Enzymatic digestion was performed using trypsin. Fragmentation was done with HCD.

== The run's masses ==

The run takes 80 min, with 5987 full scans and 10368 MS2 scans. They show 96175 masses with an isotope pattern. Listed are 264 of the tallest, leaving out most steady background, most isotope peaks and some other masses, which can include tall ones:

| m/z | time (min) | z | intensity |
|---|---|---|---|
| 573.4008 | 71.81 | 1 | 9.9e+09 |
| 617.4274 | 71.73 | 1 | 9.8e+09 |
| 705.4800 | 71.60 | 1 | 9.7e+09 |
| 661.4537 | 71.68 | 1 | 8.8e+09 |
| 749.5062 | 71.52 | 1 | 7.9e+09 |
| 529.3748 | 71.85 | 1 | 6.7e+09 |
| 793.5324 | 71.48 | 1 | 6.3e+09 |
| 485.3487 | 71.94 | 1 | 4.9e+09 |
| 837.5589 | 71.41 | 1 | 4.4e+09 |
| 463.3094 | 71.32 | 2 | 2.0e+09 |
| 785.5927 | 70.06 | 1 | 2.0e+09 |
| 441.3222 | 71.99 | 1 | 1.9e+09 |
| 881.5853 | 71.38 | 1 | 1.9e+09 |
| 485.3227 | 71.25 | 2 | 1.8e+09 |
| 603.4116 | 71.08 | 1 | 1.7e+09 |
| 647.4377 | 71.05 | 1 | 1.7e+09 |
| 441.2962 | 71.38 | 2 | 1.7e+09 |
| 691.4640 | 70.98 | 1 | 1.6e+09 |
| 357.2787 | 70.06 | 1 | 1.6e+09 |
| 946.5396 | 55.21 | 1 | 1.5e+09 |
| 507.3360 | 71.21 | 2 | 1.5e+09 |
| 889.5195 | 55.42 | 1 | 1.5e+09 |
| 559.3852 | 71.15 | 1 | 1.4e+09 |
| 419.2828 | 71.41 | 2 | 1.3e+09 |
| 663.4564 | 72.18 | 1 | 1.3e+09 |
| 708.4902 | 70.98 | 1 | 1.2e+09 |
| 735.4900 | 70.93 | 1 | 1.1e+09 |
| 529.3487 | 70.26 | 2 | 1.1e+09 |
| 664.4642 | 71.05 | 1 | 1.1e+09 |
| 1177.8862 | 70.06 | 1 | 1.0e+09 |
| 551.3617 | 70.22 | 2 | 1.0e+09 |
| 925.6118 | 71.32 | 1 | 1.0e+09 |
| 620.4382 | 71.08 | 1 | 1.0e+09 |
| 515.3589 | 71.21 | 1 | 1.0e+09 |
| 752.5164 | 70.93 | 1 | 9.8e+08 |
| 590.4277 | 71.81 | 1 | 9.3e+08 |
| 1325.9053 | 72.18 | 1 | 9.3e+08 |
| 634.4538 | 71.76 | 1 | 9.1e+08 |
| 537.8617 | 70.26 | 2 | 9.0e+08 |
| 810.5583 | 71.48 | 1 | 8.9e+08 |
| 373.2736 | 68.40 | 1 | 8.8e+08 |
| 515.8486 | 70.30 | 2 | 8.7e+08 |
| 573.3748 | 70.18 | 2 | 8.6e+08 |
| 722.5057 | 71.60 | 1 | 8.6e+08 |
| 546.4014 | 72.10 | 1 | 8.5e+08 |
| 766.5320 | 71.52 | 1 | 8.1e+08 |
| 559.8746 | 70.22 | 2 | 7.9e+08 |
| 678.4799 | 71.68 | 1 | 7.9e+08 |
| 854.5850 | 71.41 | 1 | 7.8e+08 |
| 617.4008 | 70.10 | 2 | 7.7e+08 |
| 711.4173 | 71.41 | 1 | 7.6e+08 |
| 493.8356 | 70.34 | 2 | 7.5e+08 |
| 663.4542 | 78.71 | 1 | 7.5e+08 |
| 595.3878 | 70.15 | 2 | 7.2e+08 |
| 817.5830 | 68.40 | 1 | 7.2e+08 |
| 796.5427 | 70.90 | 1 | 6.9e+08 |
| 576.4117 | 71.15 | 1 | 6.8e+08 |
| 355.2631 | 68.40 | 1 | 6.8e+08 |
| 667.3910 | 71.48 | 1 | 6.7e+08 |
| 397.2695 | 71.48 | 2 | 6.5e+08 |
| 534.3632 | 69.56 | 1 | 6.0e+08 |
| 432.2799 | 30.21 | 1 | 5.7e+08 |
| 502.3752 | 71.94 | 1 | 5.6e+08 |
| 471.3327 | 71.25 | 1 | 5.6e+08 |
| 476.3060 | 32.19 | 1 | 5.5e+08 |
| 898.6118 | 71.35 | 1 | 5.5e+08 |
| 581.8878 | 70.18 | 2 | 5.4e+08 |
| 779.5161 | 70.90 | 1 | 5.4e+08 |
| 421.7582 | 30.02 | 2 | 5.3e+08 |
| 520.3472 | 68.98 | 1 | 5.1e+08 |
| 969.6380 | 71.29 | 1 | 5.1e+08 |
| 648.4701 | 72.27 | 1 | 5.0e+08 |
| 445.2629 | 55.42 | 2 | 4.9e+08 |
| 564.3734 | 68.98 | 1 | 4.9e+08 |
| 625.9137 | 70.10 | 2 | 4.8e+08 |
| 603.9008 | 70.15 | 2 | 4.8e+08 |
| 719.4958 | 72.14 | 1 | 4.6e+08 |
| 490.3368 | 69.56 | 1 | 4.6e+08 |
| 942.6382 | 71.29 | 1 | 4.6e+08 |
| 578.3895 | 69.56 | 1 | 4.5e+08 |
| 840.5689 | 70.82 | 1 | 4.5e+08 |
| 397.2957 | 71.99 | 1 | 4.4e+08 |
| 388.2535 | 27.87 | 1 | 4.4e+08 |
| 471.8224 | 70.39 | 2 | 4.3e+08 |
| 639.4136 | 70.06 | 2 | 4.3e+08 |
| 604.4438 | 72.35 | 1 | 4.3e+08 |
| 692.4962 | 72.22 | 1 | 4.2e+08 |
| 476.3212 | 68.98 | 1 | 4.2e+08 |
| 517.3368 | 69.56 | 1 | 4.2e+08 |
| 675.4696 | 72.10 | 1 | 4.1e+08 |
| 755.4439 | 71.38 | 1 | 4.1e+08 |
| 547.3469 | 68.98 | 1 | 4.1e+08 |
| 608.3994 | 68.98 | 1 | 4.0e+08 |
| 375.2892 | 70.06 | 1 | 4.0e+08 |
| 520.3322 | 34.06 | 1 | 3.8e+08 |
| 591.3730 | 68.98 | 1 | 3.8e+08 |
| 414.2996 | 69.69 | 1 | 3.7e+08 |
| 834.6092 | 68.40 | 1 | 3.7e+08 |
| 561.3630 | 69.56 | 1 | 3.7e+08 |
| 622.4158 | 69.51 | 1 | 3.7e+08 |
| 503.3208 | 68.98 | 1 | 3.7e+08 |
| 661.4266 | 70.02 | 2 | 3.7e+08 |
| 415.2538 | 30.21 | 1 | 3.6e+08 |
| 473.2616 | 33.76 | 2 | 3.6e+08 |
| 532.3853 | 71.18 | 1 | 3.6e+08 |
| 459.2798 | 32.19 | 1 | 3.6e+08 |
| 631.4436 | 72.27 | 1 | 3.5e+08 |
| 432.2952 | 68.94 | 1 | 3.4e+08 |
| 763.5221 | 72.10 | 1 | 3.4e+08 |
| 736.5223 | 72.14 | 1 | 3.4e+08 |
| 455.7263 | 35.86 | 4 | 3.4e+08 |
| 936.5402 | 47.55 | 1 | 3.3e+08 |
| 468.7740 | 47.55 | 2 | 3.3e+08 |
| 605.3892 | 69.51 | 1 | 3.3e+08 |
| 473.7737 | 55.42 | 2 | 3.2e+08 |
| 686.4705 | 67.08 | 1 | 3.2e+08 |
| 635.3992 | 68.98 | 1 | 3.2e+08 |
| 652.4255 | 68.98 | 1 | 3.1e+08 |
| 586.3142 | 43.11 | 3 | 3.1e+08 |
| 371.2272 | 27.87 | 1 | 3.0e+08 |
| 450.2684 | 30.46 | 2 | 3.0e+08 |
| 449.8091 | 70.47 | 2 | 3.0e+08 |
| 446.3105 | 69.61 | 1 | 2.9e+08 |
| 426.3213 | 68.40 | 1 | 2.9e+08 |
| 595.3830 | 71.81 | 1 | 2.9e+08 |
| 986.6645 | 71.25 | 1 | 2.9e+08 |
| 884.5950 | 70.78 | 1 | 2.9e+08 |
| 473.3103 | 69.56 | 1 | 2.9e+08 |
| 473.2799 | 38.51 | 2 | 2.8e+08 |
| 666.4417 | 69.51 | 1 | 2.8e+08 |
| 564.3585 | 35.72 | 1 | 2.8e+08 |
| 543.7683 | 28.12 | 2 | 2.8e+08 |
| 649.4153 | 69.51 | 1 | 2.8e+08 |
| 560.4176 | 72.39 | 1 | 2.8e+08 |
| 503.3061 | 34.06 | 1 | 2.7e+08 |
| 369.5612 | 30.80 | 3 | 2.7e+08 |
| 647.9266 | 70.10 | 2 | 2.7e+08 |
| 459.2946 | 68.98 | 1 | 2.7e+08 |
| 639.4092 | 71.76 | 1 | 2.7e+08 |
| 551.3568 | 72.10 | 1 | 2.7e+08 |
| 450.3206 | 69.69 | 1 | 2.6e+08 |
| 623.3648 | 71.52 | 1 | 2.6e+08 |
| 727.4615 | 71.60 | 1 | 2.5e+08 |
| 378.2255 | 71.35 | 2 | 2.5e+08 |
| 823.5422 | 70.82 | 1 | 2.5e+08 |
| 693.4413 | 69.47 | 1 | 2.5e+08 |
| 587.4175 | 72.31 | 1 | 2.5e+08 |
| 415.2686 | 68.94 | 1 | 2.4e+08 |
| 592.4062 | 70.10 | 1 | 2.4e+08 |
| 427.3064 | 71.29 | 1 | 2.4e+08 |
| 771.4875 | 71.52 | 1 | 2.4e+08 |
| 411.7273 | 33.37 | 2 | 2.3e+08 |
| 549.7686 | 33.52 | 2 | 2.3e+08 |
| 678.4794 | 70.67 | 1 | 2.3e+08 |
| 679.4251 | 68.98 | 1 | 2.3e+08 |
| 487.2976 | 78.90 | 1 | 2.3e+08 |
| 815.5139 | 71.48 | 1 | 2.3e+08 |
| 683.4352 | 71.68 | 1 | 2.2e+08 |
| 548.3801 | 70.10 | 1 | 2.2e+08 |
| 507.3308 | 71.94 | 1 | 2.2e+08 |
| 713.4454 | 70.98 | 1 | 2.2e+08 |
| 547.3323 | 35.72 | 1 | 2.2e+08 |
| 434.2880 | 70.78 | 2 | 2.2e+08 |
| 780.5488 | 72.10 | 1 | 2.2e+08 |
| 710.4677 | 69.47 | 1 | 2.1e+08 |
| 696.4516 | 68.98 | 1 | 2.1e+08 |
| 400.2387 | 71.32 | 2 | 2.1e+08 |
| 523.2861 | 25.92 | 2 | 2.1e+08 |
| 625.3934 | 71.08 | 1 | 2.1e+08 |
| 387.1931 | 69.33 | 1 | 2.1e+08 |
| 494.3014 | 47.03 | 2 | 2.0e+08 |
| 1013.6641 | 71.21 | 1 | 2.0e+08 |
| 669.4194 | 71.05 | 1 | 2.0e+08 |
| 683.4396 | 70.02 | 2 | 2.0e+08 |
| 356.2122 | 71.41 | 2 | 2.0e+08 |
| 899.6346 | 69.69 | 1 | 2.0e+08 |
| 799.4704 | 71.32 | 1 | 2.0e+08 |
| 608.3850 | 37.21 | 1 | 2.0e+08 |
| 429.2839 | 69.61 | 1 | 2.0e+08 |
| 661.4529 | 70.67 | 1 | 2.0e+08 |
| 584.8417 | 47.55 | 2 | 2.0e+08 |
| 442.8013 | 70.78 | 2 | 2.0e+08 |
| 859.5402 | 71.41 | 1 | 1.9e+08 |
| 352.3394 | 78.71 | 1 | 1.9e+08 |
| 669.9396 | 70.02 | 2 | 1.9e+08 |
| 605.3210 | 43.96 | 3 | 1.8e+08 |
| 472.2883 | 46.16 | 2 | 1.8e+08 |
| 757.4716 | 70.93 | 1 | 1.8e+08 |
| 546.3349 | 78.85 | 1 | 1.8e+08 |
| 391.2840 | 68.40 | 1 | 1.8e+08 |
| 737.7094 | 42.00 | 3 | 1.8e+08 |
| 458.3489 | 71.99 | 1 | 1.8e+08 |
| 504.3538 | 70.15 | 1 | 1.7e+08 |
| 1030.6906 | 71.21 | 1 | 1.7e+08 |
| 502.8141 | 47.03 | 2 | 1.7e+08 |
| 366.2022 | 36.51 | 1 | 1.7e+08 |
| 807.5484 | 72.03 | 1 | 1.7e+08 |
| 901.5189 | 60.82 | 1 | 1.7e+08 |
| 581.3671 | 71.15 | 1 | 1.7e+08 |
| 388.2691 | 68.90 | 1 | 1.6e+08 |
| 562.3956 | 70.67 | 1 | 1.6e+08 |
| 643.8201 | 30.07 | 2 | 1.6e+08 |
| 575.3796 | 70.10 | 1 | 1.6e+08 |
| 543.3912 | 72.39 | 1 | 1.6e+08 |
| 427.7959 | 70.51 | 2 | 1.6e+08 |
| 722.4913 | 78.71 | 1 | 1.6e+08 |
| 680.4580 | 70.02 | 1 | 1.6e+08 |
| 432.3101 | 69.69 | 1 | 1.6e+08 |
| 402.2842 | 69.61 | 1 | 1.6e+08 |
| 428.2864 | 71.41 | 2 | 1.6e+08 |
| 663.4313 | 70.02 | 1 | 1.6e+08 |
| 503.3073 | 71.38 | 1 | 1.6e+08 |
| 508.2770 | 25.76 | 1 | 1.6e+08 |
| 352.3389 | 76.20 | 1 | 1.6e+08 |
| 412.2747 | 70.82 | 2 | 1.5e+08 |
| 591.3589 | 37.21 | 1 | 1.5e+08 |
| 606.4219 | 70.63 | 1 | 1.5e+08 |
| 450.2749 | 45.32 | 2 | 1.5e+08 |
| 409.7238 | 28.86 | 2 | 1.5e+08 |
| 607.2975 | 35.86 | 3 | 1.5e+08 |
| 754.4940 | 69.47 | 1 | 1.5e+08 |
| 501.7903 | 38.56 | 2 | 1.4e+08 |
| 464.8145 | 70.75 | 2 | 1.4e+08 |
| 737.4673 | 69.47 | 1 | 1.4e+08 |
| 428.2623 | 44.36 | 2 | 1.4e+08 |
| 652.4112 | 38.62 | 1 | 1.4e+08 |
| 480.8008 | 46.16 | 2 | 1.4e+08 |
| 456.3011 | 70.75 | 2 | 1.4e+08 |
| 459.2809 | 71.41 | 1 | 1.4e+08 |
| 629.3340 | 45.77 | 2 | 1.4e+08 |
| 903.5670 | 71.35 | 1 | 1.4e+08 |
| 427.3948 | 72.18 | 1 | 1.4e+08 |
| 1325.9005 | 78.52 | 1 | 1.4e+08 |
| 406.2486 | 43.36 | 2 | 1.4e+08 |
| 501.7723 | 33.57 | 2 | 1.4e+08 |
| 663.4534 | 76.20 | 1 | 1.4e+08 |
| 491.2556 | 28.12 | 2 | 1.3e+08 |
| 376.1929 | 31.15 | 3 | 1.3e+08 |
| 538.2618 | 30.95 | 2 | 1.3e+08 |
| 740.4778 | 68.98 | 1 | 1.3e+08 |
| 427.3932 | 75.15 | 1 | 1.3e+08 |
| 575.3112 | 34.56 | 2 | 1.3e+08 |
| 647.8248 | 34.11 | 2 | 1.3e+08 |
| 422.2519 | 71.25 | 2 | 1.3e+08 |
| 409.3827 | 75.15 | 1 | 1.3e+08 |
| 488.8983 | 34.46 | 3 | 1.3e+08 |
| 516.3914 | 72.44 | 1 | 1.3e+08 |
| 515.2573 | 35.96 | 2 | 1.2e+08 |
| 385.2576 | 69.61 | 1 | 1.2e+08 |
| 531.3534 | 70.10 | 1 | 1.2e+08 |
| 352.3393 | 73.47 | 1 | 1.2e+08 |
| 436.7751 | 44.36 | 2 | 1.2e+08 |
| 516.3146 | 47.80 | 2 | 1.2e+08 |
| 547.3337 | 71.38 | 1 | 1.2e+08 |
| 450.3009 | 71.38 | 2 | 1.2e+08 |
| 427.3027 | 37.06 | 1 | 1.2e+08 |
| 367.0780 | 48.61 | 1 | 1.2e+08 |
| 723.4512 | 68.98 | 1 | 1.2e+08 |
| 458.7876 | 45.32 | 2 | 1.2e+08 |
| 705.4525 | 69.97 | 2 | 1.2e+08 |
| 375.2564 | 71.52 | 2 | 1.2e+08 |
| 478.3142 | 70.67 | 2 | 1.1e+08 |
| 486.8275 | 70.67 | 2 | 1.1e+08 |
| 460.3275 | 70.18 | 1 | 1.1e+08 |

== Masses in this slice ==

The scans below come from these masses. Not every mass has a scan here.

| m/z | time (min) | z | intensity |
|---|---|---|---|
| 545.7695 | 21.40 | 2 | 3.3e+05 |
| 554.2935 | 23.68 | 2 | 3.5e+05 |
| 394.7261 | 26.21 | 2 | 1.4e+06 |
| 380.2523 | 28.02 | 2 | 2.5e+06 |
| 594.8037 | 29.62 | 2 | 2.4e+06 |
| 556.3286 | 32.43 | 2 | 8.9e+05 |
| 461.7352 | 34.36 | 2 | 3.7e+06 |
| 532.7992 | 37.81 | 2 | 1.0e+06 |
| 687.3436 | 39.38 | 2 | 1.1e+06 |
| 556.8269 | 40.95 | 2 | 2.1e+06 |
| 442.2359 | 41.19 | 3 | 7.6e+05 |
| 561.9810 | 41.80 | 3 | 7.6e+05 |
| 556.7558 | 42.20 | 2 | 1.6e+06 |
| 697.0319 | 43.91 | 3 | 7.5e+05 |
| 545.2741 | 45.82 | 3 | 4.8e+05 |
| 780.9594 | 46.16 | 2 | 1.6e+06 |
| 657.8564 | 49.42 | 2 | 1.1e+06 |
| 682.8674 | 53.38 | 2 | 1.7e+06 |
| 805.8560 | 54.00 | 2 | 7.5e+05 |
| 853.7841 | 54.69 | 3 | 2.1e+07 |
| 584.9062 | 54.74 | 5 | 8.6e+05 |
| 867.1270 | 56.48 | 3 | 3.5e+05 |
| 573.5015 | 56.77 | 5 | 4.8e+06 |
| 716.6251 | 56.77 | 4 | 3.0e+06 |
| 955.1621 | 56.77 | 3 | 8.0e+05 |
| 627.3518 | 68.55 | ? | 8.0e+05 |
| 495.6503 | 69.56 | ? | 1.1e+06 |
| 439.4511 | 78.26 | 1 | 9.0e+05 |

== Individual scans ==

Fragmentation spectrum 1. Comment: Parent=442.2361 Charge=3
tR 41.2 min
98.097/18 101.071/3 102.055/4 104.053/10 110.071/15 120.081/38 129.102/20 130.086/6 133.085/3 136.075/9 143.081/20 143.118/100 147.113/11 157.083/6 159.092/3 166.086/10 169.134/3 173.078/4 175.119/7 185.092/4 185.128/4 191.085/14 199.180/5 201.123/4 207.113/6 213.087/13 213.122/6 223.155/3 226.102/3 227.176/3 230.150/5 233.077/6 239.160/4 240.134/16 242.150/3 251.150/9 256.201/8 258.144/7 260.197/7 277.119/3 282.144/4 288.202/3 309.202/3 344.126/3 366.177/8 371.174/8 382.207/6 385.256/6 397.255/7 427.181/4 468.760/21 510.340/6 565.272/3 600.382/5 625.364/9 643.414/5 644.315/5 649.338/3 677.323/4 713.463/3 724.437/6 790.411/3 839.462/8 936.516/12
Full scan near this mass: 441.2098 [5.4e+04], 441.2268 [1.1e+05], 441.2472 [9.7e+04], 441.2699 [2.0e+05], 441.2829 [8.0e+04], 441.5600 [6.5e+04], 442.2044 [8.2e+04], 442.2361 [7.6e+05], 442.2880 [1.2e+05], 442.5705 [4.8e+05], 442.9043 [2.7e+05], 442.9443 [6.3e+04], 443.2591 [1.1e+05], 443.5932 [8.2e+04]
First choice: (cam)-ISMPDVDLHIK - 35% or (cam)-ISMPDVDLHLK - 35% or something else - 30%
Annotated peaks, taking the likeliest candidate: {"y1": 147.113, "y2": 260.197, "y3": 397.255, "y4": 510.340, "y5": 625.364, "y6": 724.437, "y7": 839.462, "y8": 936.516, "y8++": 468.760, "b2": 258.144, "y1-H2O": 129.102, "y1-NH3": 130.086, "b2-H2O": 240.134, "b3-H2O": 371.174, "a1": 143.118, "a2": 230.150, "internal-PD-CO": 185.092, "internal-PD": 213.087, "internal-LH-CO": 223.155, "internal-LH": 251.150, "internal-MPD": 344.126, "internal-DLH": 366.177, "internal-PDVD": 427.181, "internal-PDVDLH": 677.323, "Imm-M": 104.053, "Imm-H": 110.071}

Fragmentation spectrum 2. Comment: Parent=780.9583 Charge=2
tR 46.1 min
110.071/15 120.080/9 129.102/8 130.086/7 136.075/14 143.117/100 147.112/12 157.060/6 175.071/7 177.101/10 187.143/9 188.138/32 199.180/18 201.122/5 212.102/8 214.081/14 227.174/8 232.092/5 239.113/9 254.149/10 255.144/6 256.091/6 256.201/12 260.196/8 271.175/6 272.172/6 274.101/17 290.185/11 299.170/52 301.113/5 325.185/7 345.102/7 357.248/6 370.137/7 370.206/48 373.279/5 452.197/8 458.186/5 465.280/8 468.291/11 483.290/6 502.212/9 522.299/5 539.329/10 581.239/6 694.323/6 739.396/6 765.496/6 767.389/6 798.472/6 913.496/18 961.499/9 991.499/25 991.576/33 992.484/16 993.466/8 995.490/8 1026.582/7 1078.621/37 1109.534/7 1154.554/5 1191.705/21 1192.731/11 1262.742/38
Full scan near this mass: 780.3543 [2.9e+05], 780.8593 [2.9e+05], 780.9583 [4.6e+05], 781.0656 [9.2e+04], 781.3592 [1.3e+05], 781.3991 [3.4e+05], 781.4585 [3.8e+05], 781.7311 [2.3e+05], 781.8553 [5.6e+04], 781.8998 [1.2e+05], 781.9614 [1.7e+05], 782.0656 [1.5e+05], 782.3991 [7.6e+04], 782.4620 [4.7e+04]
First choice: (cam)-LQALSPELLAPVPR - 65% or something else - 35%
Annotated peaks: {"y2": 272.172, "y4": 468.291, "y5": 539.329, "y7": 765.496, "y10": 1078.621, "y11": 1191.705, "y12": 1262.742, "b2": 299.170, "b3": 370.206, "b4": 483.290, "y2-NH3": 255.144, "y5-NH3": 522.299, "b4-H2O": 465.280, "a1": 143.117, "a2": 271.175, "internal-LL-CO": 199.180, "internal-LS": 201.122, "internal-LL": 227.174}

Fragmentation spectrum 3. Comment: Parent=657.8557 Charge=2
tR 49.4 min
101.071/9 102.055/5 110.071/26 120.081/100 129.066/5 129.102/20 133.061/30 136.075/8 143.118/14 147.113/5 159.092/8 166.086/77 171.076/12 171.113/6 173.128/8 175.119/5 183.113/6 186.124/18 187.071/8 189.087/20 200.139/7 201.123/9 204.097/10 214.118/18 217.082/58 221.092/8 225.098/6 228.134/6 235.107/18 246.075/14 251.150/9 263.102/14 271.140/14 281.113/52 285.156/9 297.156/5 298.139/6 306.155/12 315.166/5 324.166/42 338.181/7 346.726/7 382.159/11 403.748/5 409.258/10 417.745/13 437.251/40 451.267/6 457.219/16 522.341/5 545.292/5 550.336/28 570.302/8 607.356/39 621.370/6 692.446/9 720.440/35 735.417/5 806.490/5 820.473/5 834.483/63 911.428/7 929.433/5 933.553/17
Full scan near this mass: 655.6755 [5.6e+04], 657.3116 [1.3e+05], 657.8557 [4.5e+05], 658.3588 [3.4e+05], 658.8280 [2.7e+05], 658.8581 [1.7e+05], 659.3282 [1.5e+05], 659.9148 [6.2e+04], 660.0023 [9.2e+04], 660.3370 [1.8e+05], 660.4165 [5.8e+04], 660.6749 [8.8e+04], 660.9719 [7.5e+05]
First choice: VSHLLGINVTDF - 99%
Annotated peaks: {"y1": 166.086, "y2": 281.113, "y3": 382.159, "b3": 324.166, "b4": 437.251, "b5": 550.336, "b6": 607.356, "b7": 720.440, "b8": 834.483, "b8++": 417.745, "b9": 933.553, "y2-H2O": 263.102, "b3-H2O": 306.155, "a4": 409.258, "a5": 522.341, "a7": 692.446, "a8": 806.490, "internal-LG-CO": 143.118, "internal-LG": 171.113, "internal-VT-CO": 173.128, "internal-VT-H2O": 183.113, "internal-NV-CO": 186.124, "internal-TD-CO": 189.087, "internal-IN-CO": 200.139, "internal-VT": 201.123, "internal-NV": 214.118, "internal-TD": 217.082, "internal-SH": 225.098, "internal-IN": 228.134, "internal-HL": 251.150, "internal-GIN": 285.156, "internal-NVT-H2O": 297.156, "internal-NVT": 315.166, "internal-SHL": 338.181, "internal-SHLL": 451.267, "Imm-H": 110.071, "Imm-F": 120.081}

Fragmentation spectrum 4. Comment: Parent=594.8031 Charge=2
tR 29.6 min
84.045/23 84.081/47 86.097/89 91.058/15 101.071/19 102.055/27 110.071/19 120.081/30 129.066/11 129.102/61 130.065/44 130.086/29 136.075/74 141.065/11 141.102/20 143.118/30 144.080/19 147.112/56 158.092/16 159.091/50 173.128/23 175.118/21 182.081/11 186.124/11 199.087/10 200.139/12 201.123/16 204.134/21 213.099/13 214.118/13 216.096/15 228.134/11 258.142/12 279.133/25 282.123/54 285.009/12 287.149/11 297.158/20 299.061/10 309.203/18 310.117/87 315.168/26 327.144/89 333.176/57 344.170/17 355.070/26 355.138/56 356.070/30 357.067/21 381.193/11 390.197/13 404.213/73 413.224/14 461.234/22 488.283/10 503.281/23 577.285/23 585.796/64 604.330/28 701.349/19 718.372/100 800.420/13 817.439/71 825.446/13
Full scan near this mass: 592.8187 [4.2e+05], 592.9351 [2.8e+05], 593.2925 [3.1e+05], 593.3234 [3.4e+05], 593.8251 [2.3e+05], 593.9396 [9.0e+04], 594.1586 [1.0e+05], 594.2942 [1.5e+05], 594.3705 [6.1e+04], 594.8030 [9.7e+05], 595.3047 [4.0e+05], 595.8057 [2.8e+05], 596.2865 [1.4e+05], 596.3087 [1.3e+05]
First choice: none found

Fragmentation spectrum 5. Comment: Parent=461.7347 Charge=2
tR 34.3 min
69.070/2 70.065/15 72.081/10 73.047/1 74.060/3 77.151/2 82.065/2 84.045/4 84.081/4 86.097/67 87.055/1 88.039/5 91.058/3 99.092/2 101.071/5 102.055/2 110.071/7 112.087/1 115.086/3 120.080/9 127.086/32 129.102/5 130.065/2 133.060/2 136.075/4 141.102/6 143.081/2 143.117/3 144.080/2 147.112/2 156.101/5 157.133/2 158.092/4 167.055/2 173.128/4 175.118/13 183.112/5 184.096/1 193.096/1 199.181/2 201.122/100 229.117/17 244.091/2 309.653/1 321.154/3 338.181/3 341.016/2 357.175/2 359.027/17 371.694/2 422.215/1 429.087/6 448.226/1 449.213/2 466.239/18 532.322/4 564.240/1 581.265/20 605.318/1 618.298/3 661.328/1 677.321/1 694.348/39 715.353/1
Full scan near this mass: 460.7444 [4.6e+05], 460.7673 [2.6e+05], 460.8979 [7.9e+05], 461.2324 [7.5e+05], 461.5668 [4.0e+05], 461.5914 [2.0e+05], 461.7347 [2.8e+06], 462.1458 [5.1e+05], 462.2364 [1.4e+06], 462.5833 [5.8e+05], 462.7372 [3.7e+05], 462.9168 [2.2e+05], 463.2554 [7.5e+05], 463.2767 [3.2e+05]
First choice: DILDQYR - 99%
Annotated peaks: {"y1": 175.118, "y2": 338.181, "y3": 466.239, "y4": 581.265, "y5": 694.348, "b2": 229.117, "y1-NH3": 158.092, "y2-NH3": 321.154, "y3-H2O": 448.226, "y3-NH3": 449.213, "y4-NH3": 564.240, "y5-NH3": 677.321, "a1": 88.039, "a2": 201.122, "internal-DQ": 244.091, "internal-LDQ": 357.175, "Imm-Q-NH3": 84.045, "Imm-L/I": 86.097, "Imm-Q": 101.071, "Imm-R-NH3": 112.087, "Imm-Y": 136.075}

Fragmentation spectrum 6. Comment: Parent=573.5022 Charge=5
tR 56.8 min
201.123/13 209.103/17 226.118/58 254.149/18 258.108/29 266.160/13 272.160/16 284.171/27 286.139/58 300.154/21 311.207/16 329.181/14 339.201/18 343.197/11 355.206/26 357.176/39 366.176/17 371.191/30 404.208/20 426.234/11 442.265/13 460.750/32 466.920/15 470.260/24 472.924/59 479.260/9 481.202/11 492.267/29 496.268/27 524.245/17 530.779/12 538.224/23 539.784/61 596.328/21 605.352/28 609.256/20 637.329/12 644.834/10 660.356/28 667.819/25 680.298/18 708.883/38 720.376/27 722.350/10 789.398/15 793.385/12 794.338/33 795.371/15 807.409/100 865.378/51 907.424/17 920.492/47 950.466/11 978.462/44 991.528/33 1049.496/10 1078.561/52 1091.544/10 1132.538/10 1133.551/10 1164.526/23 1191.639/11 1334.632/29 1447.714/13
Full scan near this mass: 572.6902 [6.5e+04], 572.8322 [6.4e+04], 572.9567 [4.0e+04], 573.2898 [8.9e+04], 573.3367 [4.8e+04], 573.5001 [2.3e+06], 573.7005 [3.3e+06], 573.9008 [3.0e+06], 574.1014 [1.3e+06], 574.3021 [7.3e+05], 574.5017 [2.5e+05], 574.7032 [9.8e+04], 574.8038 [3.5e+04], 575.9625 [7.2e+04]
First choice: VADALANAAGHLDDLPGALSALSDLHAHK - 99%
Annotated peaks: {"y2": 284.171, "y3": 355.206, "y4": 492.267, "y5": 605.352, "y6": 720.376, "y7": 807.409, "y7++": 404.208, "y8": 920.492, "y8++": 460.750, "y9": 991.528, "y9++": 496.268, "y10": 1078.561, "y10++": 539.784, "y11": 1191.639, "y11++": 596.328, "y13++": 660.356, "y14++": 708.883, "y14+++": 472.924, "b3": 286.139, "b4": 357.176, "b5": 470.260, "b14": 1334.632, "b14++": 667.819, "b15": 1447.714, "y2-H2O": 266.160, "y7-H2O": 789.398, "y10-H2O++": 530.779, "b7-H2O": 637.329, "a4": 329.181, "a5": 442.265, "internal-LS": 201.123, "internal-HA": 209.103, "internal-PGA": 226.118, "internal-ALS-H2O": 254.149, "internal-ADA": 258.108, "internal-ALS": 272.160, "internal-DAL": 300.154, "internal-LPGA": 339.201, "internal-ALSA": 343.197, "internal-HLD": 366.176, "internal-ADAL": 371.191, "internal-PGALS": 426.234, "internal-HLDD": 481.202}

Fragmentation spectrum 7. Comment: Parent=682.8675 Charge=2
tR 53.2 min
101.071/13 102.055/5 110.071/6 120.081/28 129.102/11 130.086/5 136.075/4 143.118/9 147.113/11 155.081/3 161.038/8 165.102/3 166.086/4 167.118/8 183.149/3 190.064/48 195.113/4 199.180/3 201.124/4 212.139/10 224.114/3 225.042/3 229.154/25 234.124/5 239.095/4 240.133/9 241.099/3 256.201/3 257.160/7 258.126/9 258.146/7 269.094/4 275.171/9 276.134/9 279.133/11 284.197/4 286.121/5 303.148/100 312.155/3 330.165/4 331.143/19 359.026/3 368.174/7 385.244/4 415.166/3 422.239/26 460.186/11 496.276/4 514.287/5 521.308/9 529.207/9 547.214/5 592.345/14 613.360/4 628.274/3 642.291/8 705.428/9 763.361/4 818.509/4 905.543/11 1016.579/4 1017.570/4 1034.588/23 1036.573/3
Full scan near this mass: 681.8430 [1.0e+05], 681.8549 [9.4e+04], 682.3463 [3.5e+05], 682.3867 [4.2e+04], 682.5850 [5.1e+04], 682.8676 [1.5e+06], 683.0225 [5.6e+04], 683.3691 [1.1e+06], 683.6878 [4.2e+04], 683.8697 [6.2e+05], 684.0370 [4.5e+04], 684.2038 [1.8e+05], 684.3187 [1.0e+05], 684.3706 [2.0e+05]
First choice: (cam)-C(cam)IESLIAVFQK - 65% or something else - 35%
Annotated peaks: {"y1": 147.113, "y2": 275.171, "y3": 422.239, "y4": 521.308, "y5": 592.345, "y6": 705.428, "y7": 818.509, "y8": 905.543, "y9": 1034.588, "b2": 331.143, "b3": 460.186, "b4": 547.214, "y1-H2O": 129.102, "y1-NH3": 130.086, "y2-H2O": 257.160, "y2-NH3": 258.146, "y9-H2O": 1016.579, "b4-H2O": 529.207, "b5-H2O": 642.291, "a1": 190.064, "a2": 303.148, "internal-SL": 201.124, "internal-FQ": 276.134, "internal-IAV": 284.197, "internal-IES-H2O": 312.155, "internal-IES": 330.165, "internal-SLIA": 385.244, "Imm-Q": 101.071, "Imm-E": 102.055, "Imm-F": 120.081}

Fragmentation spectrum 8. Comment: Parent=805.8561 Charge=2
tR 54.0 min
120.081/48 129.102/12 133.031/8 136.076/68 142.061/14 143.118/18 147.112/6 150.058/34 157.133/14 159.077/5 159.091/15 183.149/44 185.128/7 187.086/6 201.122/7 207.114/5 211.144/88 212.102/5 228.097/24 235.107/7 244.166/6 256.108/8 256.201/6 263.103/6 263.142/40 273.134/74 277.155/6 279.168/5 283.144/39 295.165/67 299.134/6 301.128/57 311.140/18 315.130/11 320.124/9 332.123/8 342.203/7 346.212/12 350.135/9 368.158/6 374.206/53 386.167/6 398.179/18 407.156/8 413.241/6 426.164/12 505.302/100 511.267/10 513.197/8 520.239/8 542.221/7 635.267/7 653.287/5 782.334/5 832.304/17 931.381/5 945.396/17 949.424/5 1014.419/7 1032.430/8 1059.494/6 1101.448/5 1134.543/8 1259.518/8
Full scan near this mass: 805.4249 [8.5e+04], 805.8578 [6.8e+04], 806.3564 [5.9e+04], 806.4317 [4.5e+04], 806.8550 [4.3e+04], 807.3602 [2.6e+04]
First choice: YFDSFGDLSSASAIM - 99%
Annotated peaks: {"y1": 150.058, "y2": 263.142, "b2": 311.140, "b3": 426.164, "b4": 513.197, "b8": 945.396, "b9": 1032.430, "b9-H2O": 1014.419, "b10-H2O": 1101.448, "b12-H2O": 1259.518, "a2": 283.144, "internal-FGD": 320.124, "internal-FDS-H2O": 332.123, "internal-FDS": 350.135, "internal-DSFG": 407.156, "Imm-F": 120.081, "Imm-Y": 136.076}

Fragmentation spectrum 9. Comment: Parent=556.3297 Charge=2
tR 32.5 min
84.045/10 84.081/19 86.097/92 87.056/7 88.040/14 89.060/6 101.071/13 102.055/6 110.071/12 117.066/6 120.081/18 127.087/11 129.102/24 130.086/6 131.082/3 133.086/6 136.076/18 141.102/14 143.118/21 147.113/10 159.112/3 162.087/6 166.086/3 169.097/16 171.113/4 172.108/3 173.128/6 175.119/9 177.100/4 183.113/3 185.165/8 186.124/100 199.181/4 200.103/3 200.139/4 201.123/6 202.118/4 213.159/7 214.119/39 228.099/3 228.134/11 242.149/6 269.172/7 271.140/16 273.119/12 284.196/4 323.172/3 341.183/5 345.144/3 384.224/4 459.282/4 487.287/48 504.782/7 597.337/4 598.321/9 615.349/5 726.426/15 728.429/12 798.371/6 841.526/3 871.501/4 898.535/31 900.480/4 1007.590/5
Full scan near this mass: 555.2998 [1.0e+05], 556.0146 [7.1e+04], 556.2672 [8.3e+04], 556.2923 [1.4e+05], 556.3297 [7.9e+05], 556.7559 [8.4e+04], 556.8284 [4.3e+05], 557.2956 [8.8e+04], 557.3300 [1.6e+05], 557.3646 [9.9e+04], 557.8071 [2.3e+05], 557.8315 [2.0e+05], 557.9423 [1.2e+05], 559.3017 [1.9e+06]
First choice: NVGLIQPGSVK - 99%
Annotated peaks: {"y1": 147.113, "y5": 487.287, "y6": 615.349, "y7": 728.429, "y9": 898.535, "b2": 214.119, "b3": 271.140, "b4": 384.224, "y1-H2O": 129.102, "y1-NH3": 130.086, "y6-H2O": 597.337, "y6-NH3": 598.321, "a1": 87.056, "a2": 186.124, "internal-GL-CO": 143.118, "internal-GL": 171.113, "internal-IQ": 242.149, "internal-GLI": 284.196, "internal-PGSV": 341.183, "Imm-Q-NH3": 84.045, "Imm-K-NH3": 84.081, "Imm-L/I": 86.097, "Imm-Q": 101.071}

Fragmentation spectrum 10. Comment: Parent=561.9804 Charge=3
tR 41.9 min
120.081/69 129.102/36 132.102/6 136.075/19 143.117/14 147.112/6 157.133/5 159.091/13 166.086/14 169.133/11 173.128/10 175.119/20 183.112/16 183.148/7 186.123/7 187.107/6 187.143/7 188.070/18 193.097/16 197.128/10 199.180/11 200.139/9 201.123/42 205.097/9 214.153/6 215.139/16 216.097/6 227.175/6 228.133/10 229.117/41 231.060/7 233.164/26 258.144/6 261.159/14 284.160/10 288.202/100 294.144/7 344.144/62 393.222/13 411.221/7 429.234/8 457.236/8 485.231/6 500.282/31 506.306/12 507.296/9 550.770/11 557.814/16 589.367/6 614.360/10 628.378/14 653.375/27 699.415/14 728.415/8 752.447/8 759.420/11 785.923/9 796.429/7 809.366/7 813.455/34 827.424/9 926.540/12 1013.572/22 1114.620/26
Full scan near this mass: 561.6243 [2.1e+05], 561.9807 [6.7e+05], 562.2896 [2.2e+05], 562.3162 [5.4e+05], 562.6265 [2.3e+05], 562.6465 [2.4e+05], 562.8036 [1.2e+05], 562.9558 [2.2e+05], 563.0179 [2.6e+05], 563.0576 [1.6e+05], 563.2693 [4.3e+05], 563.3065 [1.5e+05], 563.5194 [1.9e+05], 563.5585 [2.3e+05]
First choice: IDDLLTSINAKPDLR - 99%
Annotated peaks: {"y1": 175.119, "y2": 288.202, "y4": 500.282, "y5": 628.378, "y6": 699.415, "y7": 813.455, "y8": 926.540, "y9": 1013.572, "y10": 1114.620, "y10++": 557.814, "y11++": 614.360, "y13++": 728.415, "y14++": 785.923, "b2": 229.117, "b3": 344.144, "y7-NH3": 796.429, "a2": 201.123, "internal-LT-CO": 187.143, "internal-LT-H2O": 197.128, "internal-LL-CO": 199.180, "internal-AK": 200.139, "internal-LT": 215.139, "internal-LL": 227.175, "internal-IN": 228.133, "internal-DD": 231.060}

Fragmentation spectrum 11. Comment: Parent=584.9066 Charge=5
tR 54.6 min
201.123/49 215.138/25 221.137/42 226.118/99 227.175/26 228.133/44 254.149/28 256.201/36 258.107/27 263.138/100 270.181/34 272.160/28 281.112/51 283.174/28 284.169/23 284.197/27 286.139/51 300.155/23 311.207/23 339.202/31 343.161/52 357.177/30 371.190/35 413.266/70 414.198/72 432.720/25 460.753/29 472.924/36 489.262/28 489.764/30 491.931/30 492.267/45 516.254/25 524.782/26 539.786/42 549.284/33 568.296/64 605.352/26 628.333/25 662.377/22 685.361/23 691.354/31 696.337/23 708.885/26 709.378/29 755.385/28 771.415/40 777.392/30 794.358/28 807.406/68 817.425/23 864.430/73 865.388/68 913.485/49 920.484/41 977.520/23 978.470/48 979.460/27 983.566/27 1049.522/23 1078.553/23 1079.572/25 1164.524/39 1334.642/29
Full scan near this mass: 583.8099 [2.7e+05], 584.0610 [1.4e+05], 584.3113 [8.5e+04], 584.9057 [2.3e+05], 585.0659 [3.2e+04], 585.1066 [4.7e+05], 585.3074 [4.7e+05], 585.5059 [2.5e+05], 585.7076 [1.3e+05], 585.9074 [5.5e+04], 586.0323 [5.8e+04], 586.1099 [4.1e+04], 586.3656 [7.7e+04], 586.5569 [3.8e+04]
First choice: (cam)-VADALANAAGHLDDLPGALSALSDLHAHK - 40% or something else - 60%
Annotated peaks: {"y2": 284.169, "y4": 492.267, "y5": 605.352, "y7": 807.406, "y8": 920.484, "y8++": 460.753, "y10": 1078.553, "y10++": 539.786, "y14++": 708.885, "y14+++": 472.924, "b2": 228.133, "b3": 343.161, "b4": 414.198, "b14++": 696.337, "b11-NH3++": 516.254, "internal-PGA": 226.118, "internal-ALS-H2O": 254.149, "internal-ADA": 258.107, "internal-ALS": 272.160, "internal-DAL": 300.155, "internal-LPGA": 339.202, "internal-ADAL": 371.190}

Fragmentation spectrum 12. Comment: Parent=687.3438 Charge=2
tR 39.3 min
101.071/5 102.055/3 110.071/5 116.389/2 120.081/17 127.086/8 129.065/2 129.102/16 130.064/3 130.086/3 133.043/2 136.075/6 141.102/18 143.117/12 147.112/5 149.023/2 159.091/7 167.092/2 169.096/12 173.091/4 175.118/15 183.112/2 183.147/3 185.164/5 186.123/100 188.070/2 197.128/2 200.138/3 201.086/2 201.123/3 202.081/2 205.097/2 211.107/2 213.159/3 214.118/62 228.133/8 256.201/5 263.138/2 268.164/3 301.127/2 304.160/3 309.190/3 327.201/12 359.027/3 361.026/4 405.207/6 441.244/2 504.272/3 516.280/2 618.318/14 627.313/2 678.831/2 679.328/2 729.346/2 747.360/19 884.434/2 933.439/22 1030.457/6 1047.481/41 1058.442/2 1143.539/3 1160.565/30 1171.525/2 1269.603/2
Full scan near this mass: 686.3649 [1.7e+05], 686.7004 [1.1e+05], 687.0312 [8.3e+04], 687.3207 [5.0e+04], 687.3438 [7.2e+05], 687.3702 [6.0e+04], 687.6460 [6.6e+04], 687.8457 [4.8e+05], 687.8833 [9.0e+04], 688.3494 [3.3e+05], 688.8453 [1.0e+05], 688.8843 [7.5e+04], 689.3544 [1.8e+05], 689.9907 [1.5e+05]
First choice: NVINWENVTER - 99%
Annotated peaks: {"y1": 175.118, "y2": 304.160, "y3": 405.207, "y4": 504.272, "y5": 618.318, "y6": 747.360, "y7": 933.439, "y8": 1047.481, "y9": 1160.565, "b2": 214.118, "b3": 327.201, "b4": 441.244, "y6-H2O": 729.346, "y8-NH3": 1030.457, "y9-NH3": 1143.539, "b3-H2O": 309.190, "a2": 186.123, "parent-NH3++": 678.831, "internal-VT-H2O": 183.112, "internal-VI-CO": 185.164, "internal-IN-CO": 200.138, "internal-VT": 201.123, "internal-VI": 213.159, "internal-IN": 228.133, "internal-NW": 301.127, "Imm-E": 102.055, "Imm-W": 159.091, "parent-NH3++ isotope": 679.328}

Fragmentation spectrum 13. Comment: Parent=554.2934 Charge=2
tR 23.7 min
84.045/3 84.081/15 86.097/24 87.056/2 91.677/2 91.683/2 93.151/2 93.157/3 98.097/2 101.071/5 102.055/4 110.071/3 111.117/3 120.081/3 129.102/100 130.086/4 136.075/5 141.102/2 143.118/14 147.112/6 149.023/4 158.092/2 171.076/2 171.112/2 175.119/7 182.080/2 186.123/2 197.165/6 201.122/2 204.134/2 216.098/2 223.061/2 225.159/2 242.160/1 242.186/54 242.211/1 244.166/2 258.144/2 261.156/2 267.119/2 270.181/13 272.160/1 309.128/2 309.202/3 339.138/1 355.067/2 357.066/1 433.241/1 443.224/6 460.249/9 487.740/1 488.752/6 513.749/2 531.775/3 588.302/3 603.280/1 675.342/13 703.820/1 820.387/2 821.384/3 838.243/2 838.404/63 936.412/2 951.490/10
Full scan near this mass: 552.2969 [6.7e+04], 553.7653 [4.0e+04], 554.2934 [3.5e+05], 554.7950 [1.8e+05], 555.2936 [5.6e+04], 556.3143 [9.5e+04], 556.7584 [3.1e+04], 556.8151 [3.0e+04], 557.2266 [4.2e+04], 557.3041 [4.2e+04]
First choice: (cam)-VIYSQPSTR - 75% or something else - 25%
Annotated peaks: {"y1": 175.119, "y4": 460.249, "y5": 588.302, "y6": 675.342, "y7": 838.404, "y8": 951.490, "b2": 270.181, "b3": 433.241, "y1-NH3": 158.092, "y4-NH3": 443.224, "y7-H2O": 820.387, "y7-NH3": 821.384, "a1": 129.102, "a2": 242.186, "internal-SQ": 216.098, "Imm-Q-NH3": 84.045, "Imm-L/I": 86.097, "Imm-Q": 101.071, "Imm-Y": 136.075}

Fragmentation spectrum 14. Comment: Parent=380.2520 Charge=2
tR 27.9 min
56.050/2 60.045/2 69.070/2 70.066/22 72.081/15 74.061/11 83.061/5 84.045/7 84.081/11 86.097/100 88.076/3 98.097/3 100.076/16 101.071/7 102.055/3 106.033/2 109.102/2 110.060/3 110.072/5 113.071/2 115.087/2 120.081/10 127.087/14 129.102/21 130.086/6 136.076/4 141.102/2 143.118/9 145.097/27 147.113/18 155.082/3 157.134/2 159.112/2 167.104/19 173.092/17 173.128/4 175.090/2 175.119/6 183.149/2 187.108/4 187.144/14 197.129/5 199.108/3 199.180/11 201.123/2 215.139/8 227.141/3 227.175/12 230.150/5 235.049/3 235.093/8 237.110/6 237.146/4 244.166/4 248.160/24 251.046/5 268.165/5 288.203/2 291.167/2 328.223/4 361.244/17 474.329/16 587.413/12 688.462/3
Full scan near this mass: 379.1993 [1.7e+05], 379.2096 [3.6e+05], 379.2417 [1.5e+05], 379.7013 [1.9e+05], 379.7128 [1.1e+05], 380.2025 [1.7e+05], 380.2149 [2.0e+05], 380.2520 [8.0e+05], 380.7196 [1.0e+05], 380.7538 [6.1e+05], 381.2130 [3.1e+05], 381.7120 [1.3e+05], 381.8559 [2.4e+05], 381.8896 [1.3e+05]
First choice: ATIILTK - 99%
Annotated peaks: {"y1": 147.113, "y2": 248.160, "y3": 361.244, "y4": 474.329, "y5": 587.413, "y6": 688.462, "b2": 173.092, "y1-H2O": 129.102, "y1-NH3": 130.086, "y2-H2O": 230.150, "b2-H2O": 155.082, "b3-H2O": 268.165, "a2": 145.097, "internal-TI-CO": 187.144, "internal-TI-H2O": 197.129, "internal-II-CO": 199.180, "internal-TI": 215.139, "internal-II": 227.175, "internal-TII": 328.223, "Imm-T": 74.061, "Imm-K-NH3": 84.081, "Imm-L/I": 86.097}

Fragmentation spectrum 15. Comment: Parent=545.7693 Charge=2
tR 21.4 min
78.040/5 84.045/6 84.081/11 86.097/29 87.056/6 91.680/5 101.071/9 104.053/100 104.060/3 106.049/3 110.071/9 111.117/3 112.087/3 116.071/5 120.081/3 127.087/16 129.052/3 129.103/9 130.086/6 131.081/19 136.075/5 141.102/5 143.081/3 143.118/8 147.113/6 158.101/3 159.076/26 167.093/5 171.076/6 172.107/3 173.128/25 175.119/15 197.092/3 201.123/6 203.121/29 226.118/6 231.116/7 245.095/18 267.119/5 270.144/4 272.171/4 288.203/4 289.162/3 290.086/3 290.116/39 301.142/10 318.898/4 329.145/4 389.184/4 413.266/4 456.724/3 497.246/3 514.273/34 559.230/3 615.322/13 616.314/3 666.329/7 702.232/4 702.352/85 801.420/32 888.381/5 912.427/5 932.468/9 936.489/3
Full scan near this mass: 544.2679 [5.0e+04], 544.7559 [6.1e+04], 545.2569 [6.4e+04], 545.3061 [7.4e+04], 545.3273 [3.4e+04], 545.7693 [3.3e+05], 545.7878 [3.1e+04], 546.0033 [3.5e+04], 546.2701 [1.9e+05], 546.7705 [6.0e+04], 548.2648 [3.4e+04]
First choice: SAMVSTPQNR - 99%
Annotated peaks: {"y1": 175.119, "y2": 289.162, "y4": 514.273, "y5": 615.322, "y6": 702.352, "y7": 801.420, "y8": 932.468, "b2": 159.076, "b3": 290.116, "b4": 389.184, "y4-NH3": 497.246, "a2": 131.081, "internal-MV-CO": 203.121, "internal-PQ": 226.118, "internal-MV": 231.116, "Imm-Q-NH3": 84.045, "Imm-N": 87.056, "Imm-Q": 101.071, "Imm-M": 104.053, "Imm-R-NH3": 112.087}

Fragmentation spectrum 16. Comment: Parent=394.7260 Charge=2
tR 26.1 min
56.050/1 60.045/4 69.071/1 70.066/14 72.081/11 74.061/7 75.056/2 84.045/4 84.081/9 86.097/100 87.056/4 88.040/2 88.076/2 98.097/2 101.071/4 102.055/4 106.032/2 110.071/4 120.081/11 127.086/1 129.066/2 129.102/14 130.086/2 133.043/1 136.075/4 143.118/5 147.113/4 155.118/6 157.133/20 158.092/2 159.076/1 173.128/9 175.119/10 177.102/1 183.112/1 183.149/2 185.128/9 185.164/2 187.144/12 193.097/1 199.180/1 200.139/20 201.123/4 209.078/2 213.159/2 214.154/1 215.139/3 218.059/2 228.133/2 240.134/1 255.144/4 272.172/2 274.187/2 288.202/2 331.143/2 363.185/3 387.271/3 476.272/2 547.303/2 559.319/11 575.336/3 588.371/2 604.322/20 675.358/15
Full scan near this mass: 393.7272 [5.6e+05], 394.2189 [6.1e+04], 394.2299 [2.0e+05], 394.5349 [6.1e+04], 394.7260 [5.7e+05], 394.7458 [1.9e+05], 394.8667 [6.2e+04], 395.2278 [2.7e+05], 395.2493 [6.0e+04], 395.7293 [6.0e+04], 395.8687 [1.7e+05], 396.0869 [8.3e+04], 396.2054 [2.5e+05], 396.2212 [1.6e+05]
First choice: LAGC(cam)LVR - 99%
Annotated peaks: {"y1": 175.119, "y2": 274.187, "y3": 387.271, "y4": 547.303, "y5": 604.322, "y6": 675.358, "b2": 185.128, "y1-NH3": 158.092, "a2": 157.133, "a3": 214.154, "internal-AG-CO": 101.071, "internal-AG": 129.066, "internal-LV-CO": 185.164, "internal-LV": 213.159, "internal-GC(cam)": 218.059, "internal-GC(cam)L": 331.143, "Imm-V": 72.081, "Imm-L/I": 86.097, "Imm-C(cam)": 133.043}

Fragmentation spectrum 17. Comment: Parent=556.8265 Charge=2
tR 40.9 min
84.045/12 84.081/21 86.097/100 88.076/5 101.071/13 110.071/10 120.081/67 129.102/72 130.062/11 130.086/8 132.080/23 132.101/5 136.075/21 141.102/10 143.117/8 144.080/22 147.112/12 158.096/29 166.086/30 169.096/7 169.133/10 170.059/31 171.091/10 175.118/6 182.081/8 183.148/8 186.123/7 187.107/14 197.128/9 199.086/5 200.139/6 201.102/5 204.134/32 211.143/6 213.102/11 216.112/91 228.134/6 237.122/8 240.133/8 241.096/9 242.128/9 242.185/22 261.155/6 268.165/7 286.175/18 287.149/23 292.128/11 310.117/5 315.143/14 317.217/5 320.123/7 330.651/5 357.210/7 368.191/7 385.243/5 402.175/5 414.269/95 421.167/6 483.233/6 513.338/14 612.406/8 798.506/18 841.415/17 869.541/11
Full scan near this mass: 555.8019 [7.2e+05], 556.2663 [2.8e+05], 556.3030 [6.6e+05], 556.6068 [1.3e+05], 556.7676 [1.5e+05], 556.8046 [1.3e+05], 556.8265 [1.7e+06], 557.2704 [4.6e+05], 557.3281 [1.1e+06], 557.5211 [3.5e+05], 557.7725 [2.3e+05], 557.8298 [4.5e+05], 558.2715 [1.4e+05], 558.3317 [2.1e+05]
First choice: (cam)-WASVVVPLGK - 90%
Annotated peaks: {"y1": 147.112, "y2": 204.134, "y3": 317.217, "y4": 414.269, "y5": 513.338, "y6": 612.406, "y8": 798.506, "y9": 869.541, "b2": 315.143, "b3": 402.175, "y1-H2O": 129.102, "y1-NH3": 130.086, "y2-H2O": 186.123, "y2-NH3": 187.107, "b4-H2O": 483.233, "a1": 216.112, "a2": 287.149, "internal-VP-CO": 169.133, "internal-PL-CO": 183.148, "internal-VP": 197.128, "internal-PL": 211.143, "internal-PLG": 268.165, "internal-SVV": 286.175, "internal-ASVV": 357.210, "internal-SVVV": 385.243, "Imm-K-NH3": 84.081, "Imm-L/I": 86.097}

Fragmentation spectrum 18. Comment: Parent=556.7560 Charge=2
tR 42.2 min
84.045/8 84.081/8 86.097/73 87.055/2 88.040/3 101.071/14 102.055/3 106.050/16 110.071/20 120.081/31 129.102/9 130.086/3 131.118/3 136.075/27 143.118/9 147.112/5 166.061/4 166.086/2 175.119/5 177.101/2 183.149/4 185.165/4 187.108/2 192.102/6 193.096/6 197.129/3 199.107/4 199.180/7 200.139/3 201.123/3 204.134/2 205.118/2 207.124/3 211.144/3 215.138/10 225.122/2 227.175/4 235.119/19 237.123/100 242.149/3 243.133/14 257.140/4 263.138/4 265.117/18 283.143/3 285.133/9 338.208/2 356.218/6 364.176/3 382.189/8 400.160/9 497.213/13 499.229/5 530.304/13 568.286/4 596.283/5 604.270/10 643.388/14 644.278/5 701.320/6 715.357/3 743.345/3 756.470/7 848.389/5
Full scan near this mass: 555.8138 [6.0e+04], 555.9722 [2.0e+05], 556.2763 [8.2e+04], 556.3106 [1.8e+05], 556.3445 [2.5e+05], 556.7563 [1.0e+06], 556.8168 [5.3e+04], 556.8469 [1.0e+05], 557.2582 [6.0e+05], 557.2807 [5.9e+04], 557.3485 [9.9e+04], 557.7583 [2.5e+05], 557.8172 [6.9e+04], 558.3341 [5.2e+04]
First choice: TYFPHFDVS - 70% or something else - 30%
Annotated peaks: {"y1": 106.050, "y2": 205.118, "y5": 604.270, "y6": 701.320, "y7": 848.389, "b2": 265.117, "y1-H2O": 88.040, "y2-H2O": 187.108, "a2": 237.123, "internal-FPH": 382.189, "internal-HFD": 400.160, "internal-PHFD": 497.213, "internal-HFDV": 499.229, "internal-PHFDV": 596.283, "Imm-H": 110.071, "Imm-F": 120.081, "Imm-Y": 136.075}

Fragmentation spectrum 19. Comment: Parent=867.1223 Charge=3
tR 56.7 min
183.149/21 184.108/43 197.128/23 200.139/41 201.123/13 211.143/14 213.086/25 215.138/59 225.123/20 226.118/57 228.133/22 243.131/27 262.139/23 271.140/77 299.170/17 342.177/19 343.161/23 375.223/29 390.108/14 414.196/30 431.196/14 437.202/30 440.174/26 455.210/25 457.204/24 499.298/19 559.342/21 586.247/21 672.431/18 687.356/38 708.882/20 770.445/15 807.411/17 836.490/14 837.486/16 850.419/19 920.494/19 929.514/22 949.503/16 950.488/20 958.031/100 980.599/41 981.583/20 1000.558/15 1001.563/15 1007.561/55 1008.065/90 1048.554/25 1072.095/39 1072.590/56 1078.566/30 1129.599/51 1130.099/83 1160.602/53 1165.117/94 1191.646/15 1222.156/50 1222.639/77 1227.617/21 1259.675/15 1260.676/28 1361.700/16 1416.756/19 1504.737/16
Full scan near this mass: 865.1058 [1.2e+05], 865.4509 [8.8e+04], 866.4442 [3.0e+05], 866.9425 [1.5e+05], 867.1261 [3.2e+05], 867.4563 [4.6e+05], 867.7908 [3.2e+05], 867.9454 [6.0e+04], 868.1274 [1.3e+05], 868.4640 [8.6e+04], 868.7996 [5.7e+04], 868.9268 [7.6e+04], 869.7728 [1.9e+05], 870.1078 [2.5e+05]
First choice: (cam)-VNADEVGGEALGRLLVVYPWTQR - 50% or something else - 50%
Annotated peaks: {"y5": 687.356, "y6": 850.419, "y8": 1048.554, "y14++": 836.490, "y16++": 929.514, "y17++": 958.031, "y18++": 1007.561, "y19++": 1072.095, "y20++": 1129.599, "y21++": 1165.117, "b2": 271.140, "b3": 342.177, "b4": 457.204, "b5": 586.247, "b4-NH3": 440.174, "internal-EVGG": 343.161, "y18++ isotope": 1008.065, "y19++ isotope": 1072.590, "y20++ isotope": 1130.099}

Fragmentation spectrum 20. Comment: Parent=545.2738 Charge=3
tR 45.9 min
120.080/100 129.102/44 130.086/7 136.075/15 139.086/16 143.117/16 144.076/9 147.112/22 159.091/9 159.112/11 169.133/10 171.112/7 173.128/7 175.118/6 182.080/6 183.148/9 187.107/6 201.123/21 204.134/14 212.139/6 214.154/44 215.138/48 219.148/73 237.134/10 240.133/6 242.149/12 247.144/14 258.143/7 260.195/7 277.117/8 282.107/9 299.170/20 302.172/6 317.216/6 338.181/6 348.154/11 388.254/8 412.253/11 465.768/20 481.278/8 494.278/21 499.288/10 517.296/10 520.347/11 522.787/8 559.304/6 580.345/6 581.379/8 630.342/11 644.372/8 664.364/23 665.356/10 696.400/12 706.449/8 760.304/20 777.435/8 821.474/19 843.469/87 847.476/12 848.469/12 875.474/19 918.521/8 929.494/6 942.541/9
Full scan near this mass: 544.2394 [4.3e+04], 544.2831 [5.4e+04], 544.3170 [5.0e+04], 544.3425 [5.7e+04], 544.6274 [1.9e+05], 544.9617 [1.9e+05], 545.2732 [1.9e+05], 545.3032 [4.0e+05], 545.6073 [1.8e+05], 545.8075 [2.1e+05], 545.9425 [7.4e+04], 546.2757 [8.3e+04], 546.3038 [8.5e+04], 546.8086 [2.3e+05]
First choice: VHTFC(cam)DPLFEAIGK - 99%
Annotated peaks: {"y1": 147.112, "y2": 204.134, "y3": 317.216, "y3++": 159.112, "y4": 388.254, "y5": 517.296, "y6": 664.364, "b2": 237.134, "b3": 338.181, "b6": 760.304, "y1-H2O": 129.102, "y1-NH3": 130.086, "y2-NH3": 187.107, "y5-H2O": 499.288, "internal-AIG": 242.149, "internal-FEA": 348.154, "Imm-F": 120.080}

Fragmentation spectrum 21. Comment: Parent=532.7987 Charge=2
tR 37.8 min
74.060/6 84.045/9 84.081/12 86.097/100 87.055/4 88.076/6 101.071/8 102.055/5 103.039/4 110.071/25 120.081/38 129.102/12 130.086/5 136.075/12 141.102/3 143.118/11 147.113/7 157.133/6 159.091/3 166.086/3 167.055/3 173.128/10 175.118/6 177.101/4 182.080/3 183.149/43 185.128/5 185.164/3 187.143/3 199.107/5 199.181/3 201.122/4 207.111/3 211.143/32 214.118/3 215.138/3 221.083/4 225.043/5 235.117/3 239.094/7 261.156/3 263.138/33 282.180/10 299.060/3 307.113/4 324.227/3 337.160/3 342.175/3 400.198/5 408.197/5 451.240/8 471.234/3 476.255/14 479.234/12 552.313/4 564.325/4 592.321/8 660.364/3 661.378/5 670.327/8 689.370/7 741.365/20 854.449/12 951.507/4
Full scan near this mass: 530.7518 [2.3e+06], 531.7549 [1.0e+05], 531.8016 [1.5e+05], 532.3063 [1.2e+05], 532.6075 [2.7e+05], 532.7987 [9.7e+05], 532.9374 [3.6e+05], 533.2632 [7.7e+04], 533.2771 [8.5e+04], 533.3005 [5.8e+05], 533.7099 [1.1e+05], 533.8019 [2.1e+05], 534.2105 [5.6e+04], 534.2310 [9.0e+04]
First choice: LPLAAQAHPF - 99%
Annotated peaks: {"y1": 166.086, "y2": 263.138, "y3": 400.198, "y4": 471.234, "y6": 670.327, "y7": 741.365, "y8": 854.449, "y9": 951.507, "y9++": 476.255, "b2": 211.143, "b3": 324.227, "a2": 183.149, "internal-LA-CO": 157.133, "internal-LA": 185.128, "internal-HP": 235.117, "internal-PLA": 282.180, "internal-QAH": 337.160, "internal-AAQA": 342.175, "internal-AQAH": 408.197, "internal-PLAAQA": 552.313, "Imm-Q-NH3": 84.045, "Imm-L/I": 86.097, "Imm-Q": 101.071, "Imm-H": 110.071, "Imm-F": 120.081}

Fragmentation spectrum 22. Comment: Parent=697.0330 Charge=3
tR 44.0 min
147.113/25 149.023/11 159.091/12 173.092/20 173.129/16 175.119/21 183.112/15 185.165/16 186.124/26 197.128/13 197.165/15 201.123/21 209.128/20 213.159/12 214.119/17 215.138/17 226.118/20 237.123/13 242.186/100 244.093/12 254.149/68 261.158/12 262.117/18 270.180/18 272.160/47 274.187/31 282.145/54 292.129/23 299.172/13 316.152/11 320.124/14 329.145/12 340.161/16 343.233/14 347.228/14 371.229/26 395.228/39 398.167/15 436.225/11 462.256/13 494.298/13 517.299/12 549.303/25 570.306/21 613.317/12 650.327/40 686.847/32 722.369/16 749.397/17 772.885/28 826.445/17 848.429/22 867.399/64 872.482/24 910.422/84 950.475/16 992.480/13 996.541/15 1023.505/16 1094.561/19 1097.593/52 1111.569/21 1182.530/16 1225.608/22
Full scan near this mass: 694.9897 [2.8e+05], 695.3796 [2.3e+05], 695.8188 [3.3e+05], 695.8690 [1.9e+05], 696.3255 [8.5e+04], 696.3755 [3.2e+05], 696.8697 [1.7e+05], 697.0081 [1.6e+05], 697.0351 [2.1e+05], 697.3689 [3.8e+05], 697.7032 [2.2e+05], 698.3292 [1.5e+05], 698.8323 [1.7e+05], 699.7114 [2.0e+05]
First choice: no confident match

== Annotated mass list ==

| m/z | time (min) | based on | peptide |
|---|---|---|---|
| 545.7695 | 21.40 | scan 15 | SAMVSTPQNR |
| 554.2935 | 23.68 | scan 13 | (cam)-VIYSQPSTR (uncertain) |
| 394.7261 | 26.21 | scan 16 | LAGC(cam)LVR |
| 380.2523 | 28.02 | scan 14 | ATIILTK |
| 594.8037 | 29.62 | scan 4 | no label |
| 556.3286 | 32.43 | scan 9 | NVGLIQPGSVK |
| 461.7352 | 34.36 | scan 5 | DILDQYR |
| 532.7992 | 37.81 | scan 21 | LPLAAQAHPF |
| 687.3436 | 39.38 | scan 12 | NVINWENVTER |
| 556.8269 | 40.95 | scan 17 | (cam)-WASVVVPLGK |
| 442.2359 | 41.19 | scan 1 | (cam)-ISMPDVDLHIK (only a guess) |
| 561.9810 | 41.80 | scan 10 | IDDLLTSINAKPDLR |
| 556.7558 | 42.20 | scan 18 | TYFPHFDVS (uncertain) |
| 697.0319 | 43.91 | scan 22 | no label |
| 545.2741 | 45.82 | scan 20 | VHTFC(cam)DPLFEAIGK |
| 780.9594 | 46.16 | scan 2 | (cam)-LQALSPELLAPVPR (uncertain) |
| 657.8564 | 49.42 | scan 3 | VSHLLGINVTDF |
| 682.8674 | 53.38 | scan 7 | (cam)-C(cam)IESLIAVFQK (uncertain) |
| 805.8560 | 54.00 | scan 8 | YFDSFGDLSSASAIM |
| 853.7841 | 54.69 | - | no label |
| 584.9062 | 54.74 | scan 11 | (cam)-VADALANAAGHLDDLPGALSALSDLHAHK (only a guess) |
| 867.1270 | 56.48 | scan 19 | (cam)-VNADEVGGEALGRLLVVYPWTQR (uncertain) |
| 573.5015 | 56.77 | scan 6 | VADALANAAGHLDDLPGALSALSDLHAHK |
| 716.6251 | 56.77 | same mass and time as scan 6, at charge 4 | VADALANAAGHLDDLPGALSALSDLHAHK |
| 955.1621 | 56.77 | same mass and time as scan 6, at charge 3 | VADALANAAGHLDDLPGALSALSDLHAHK |
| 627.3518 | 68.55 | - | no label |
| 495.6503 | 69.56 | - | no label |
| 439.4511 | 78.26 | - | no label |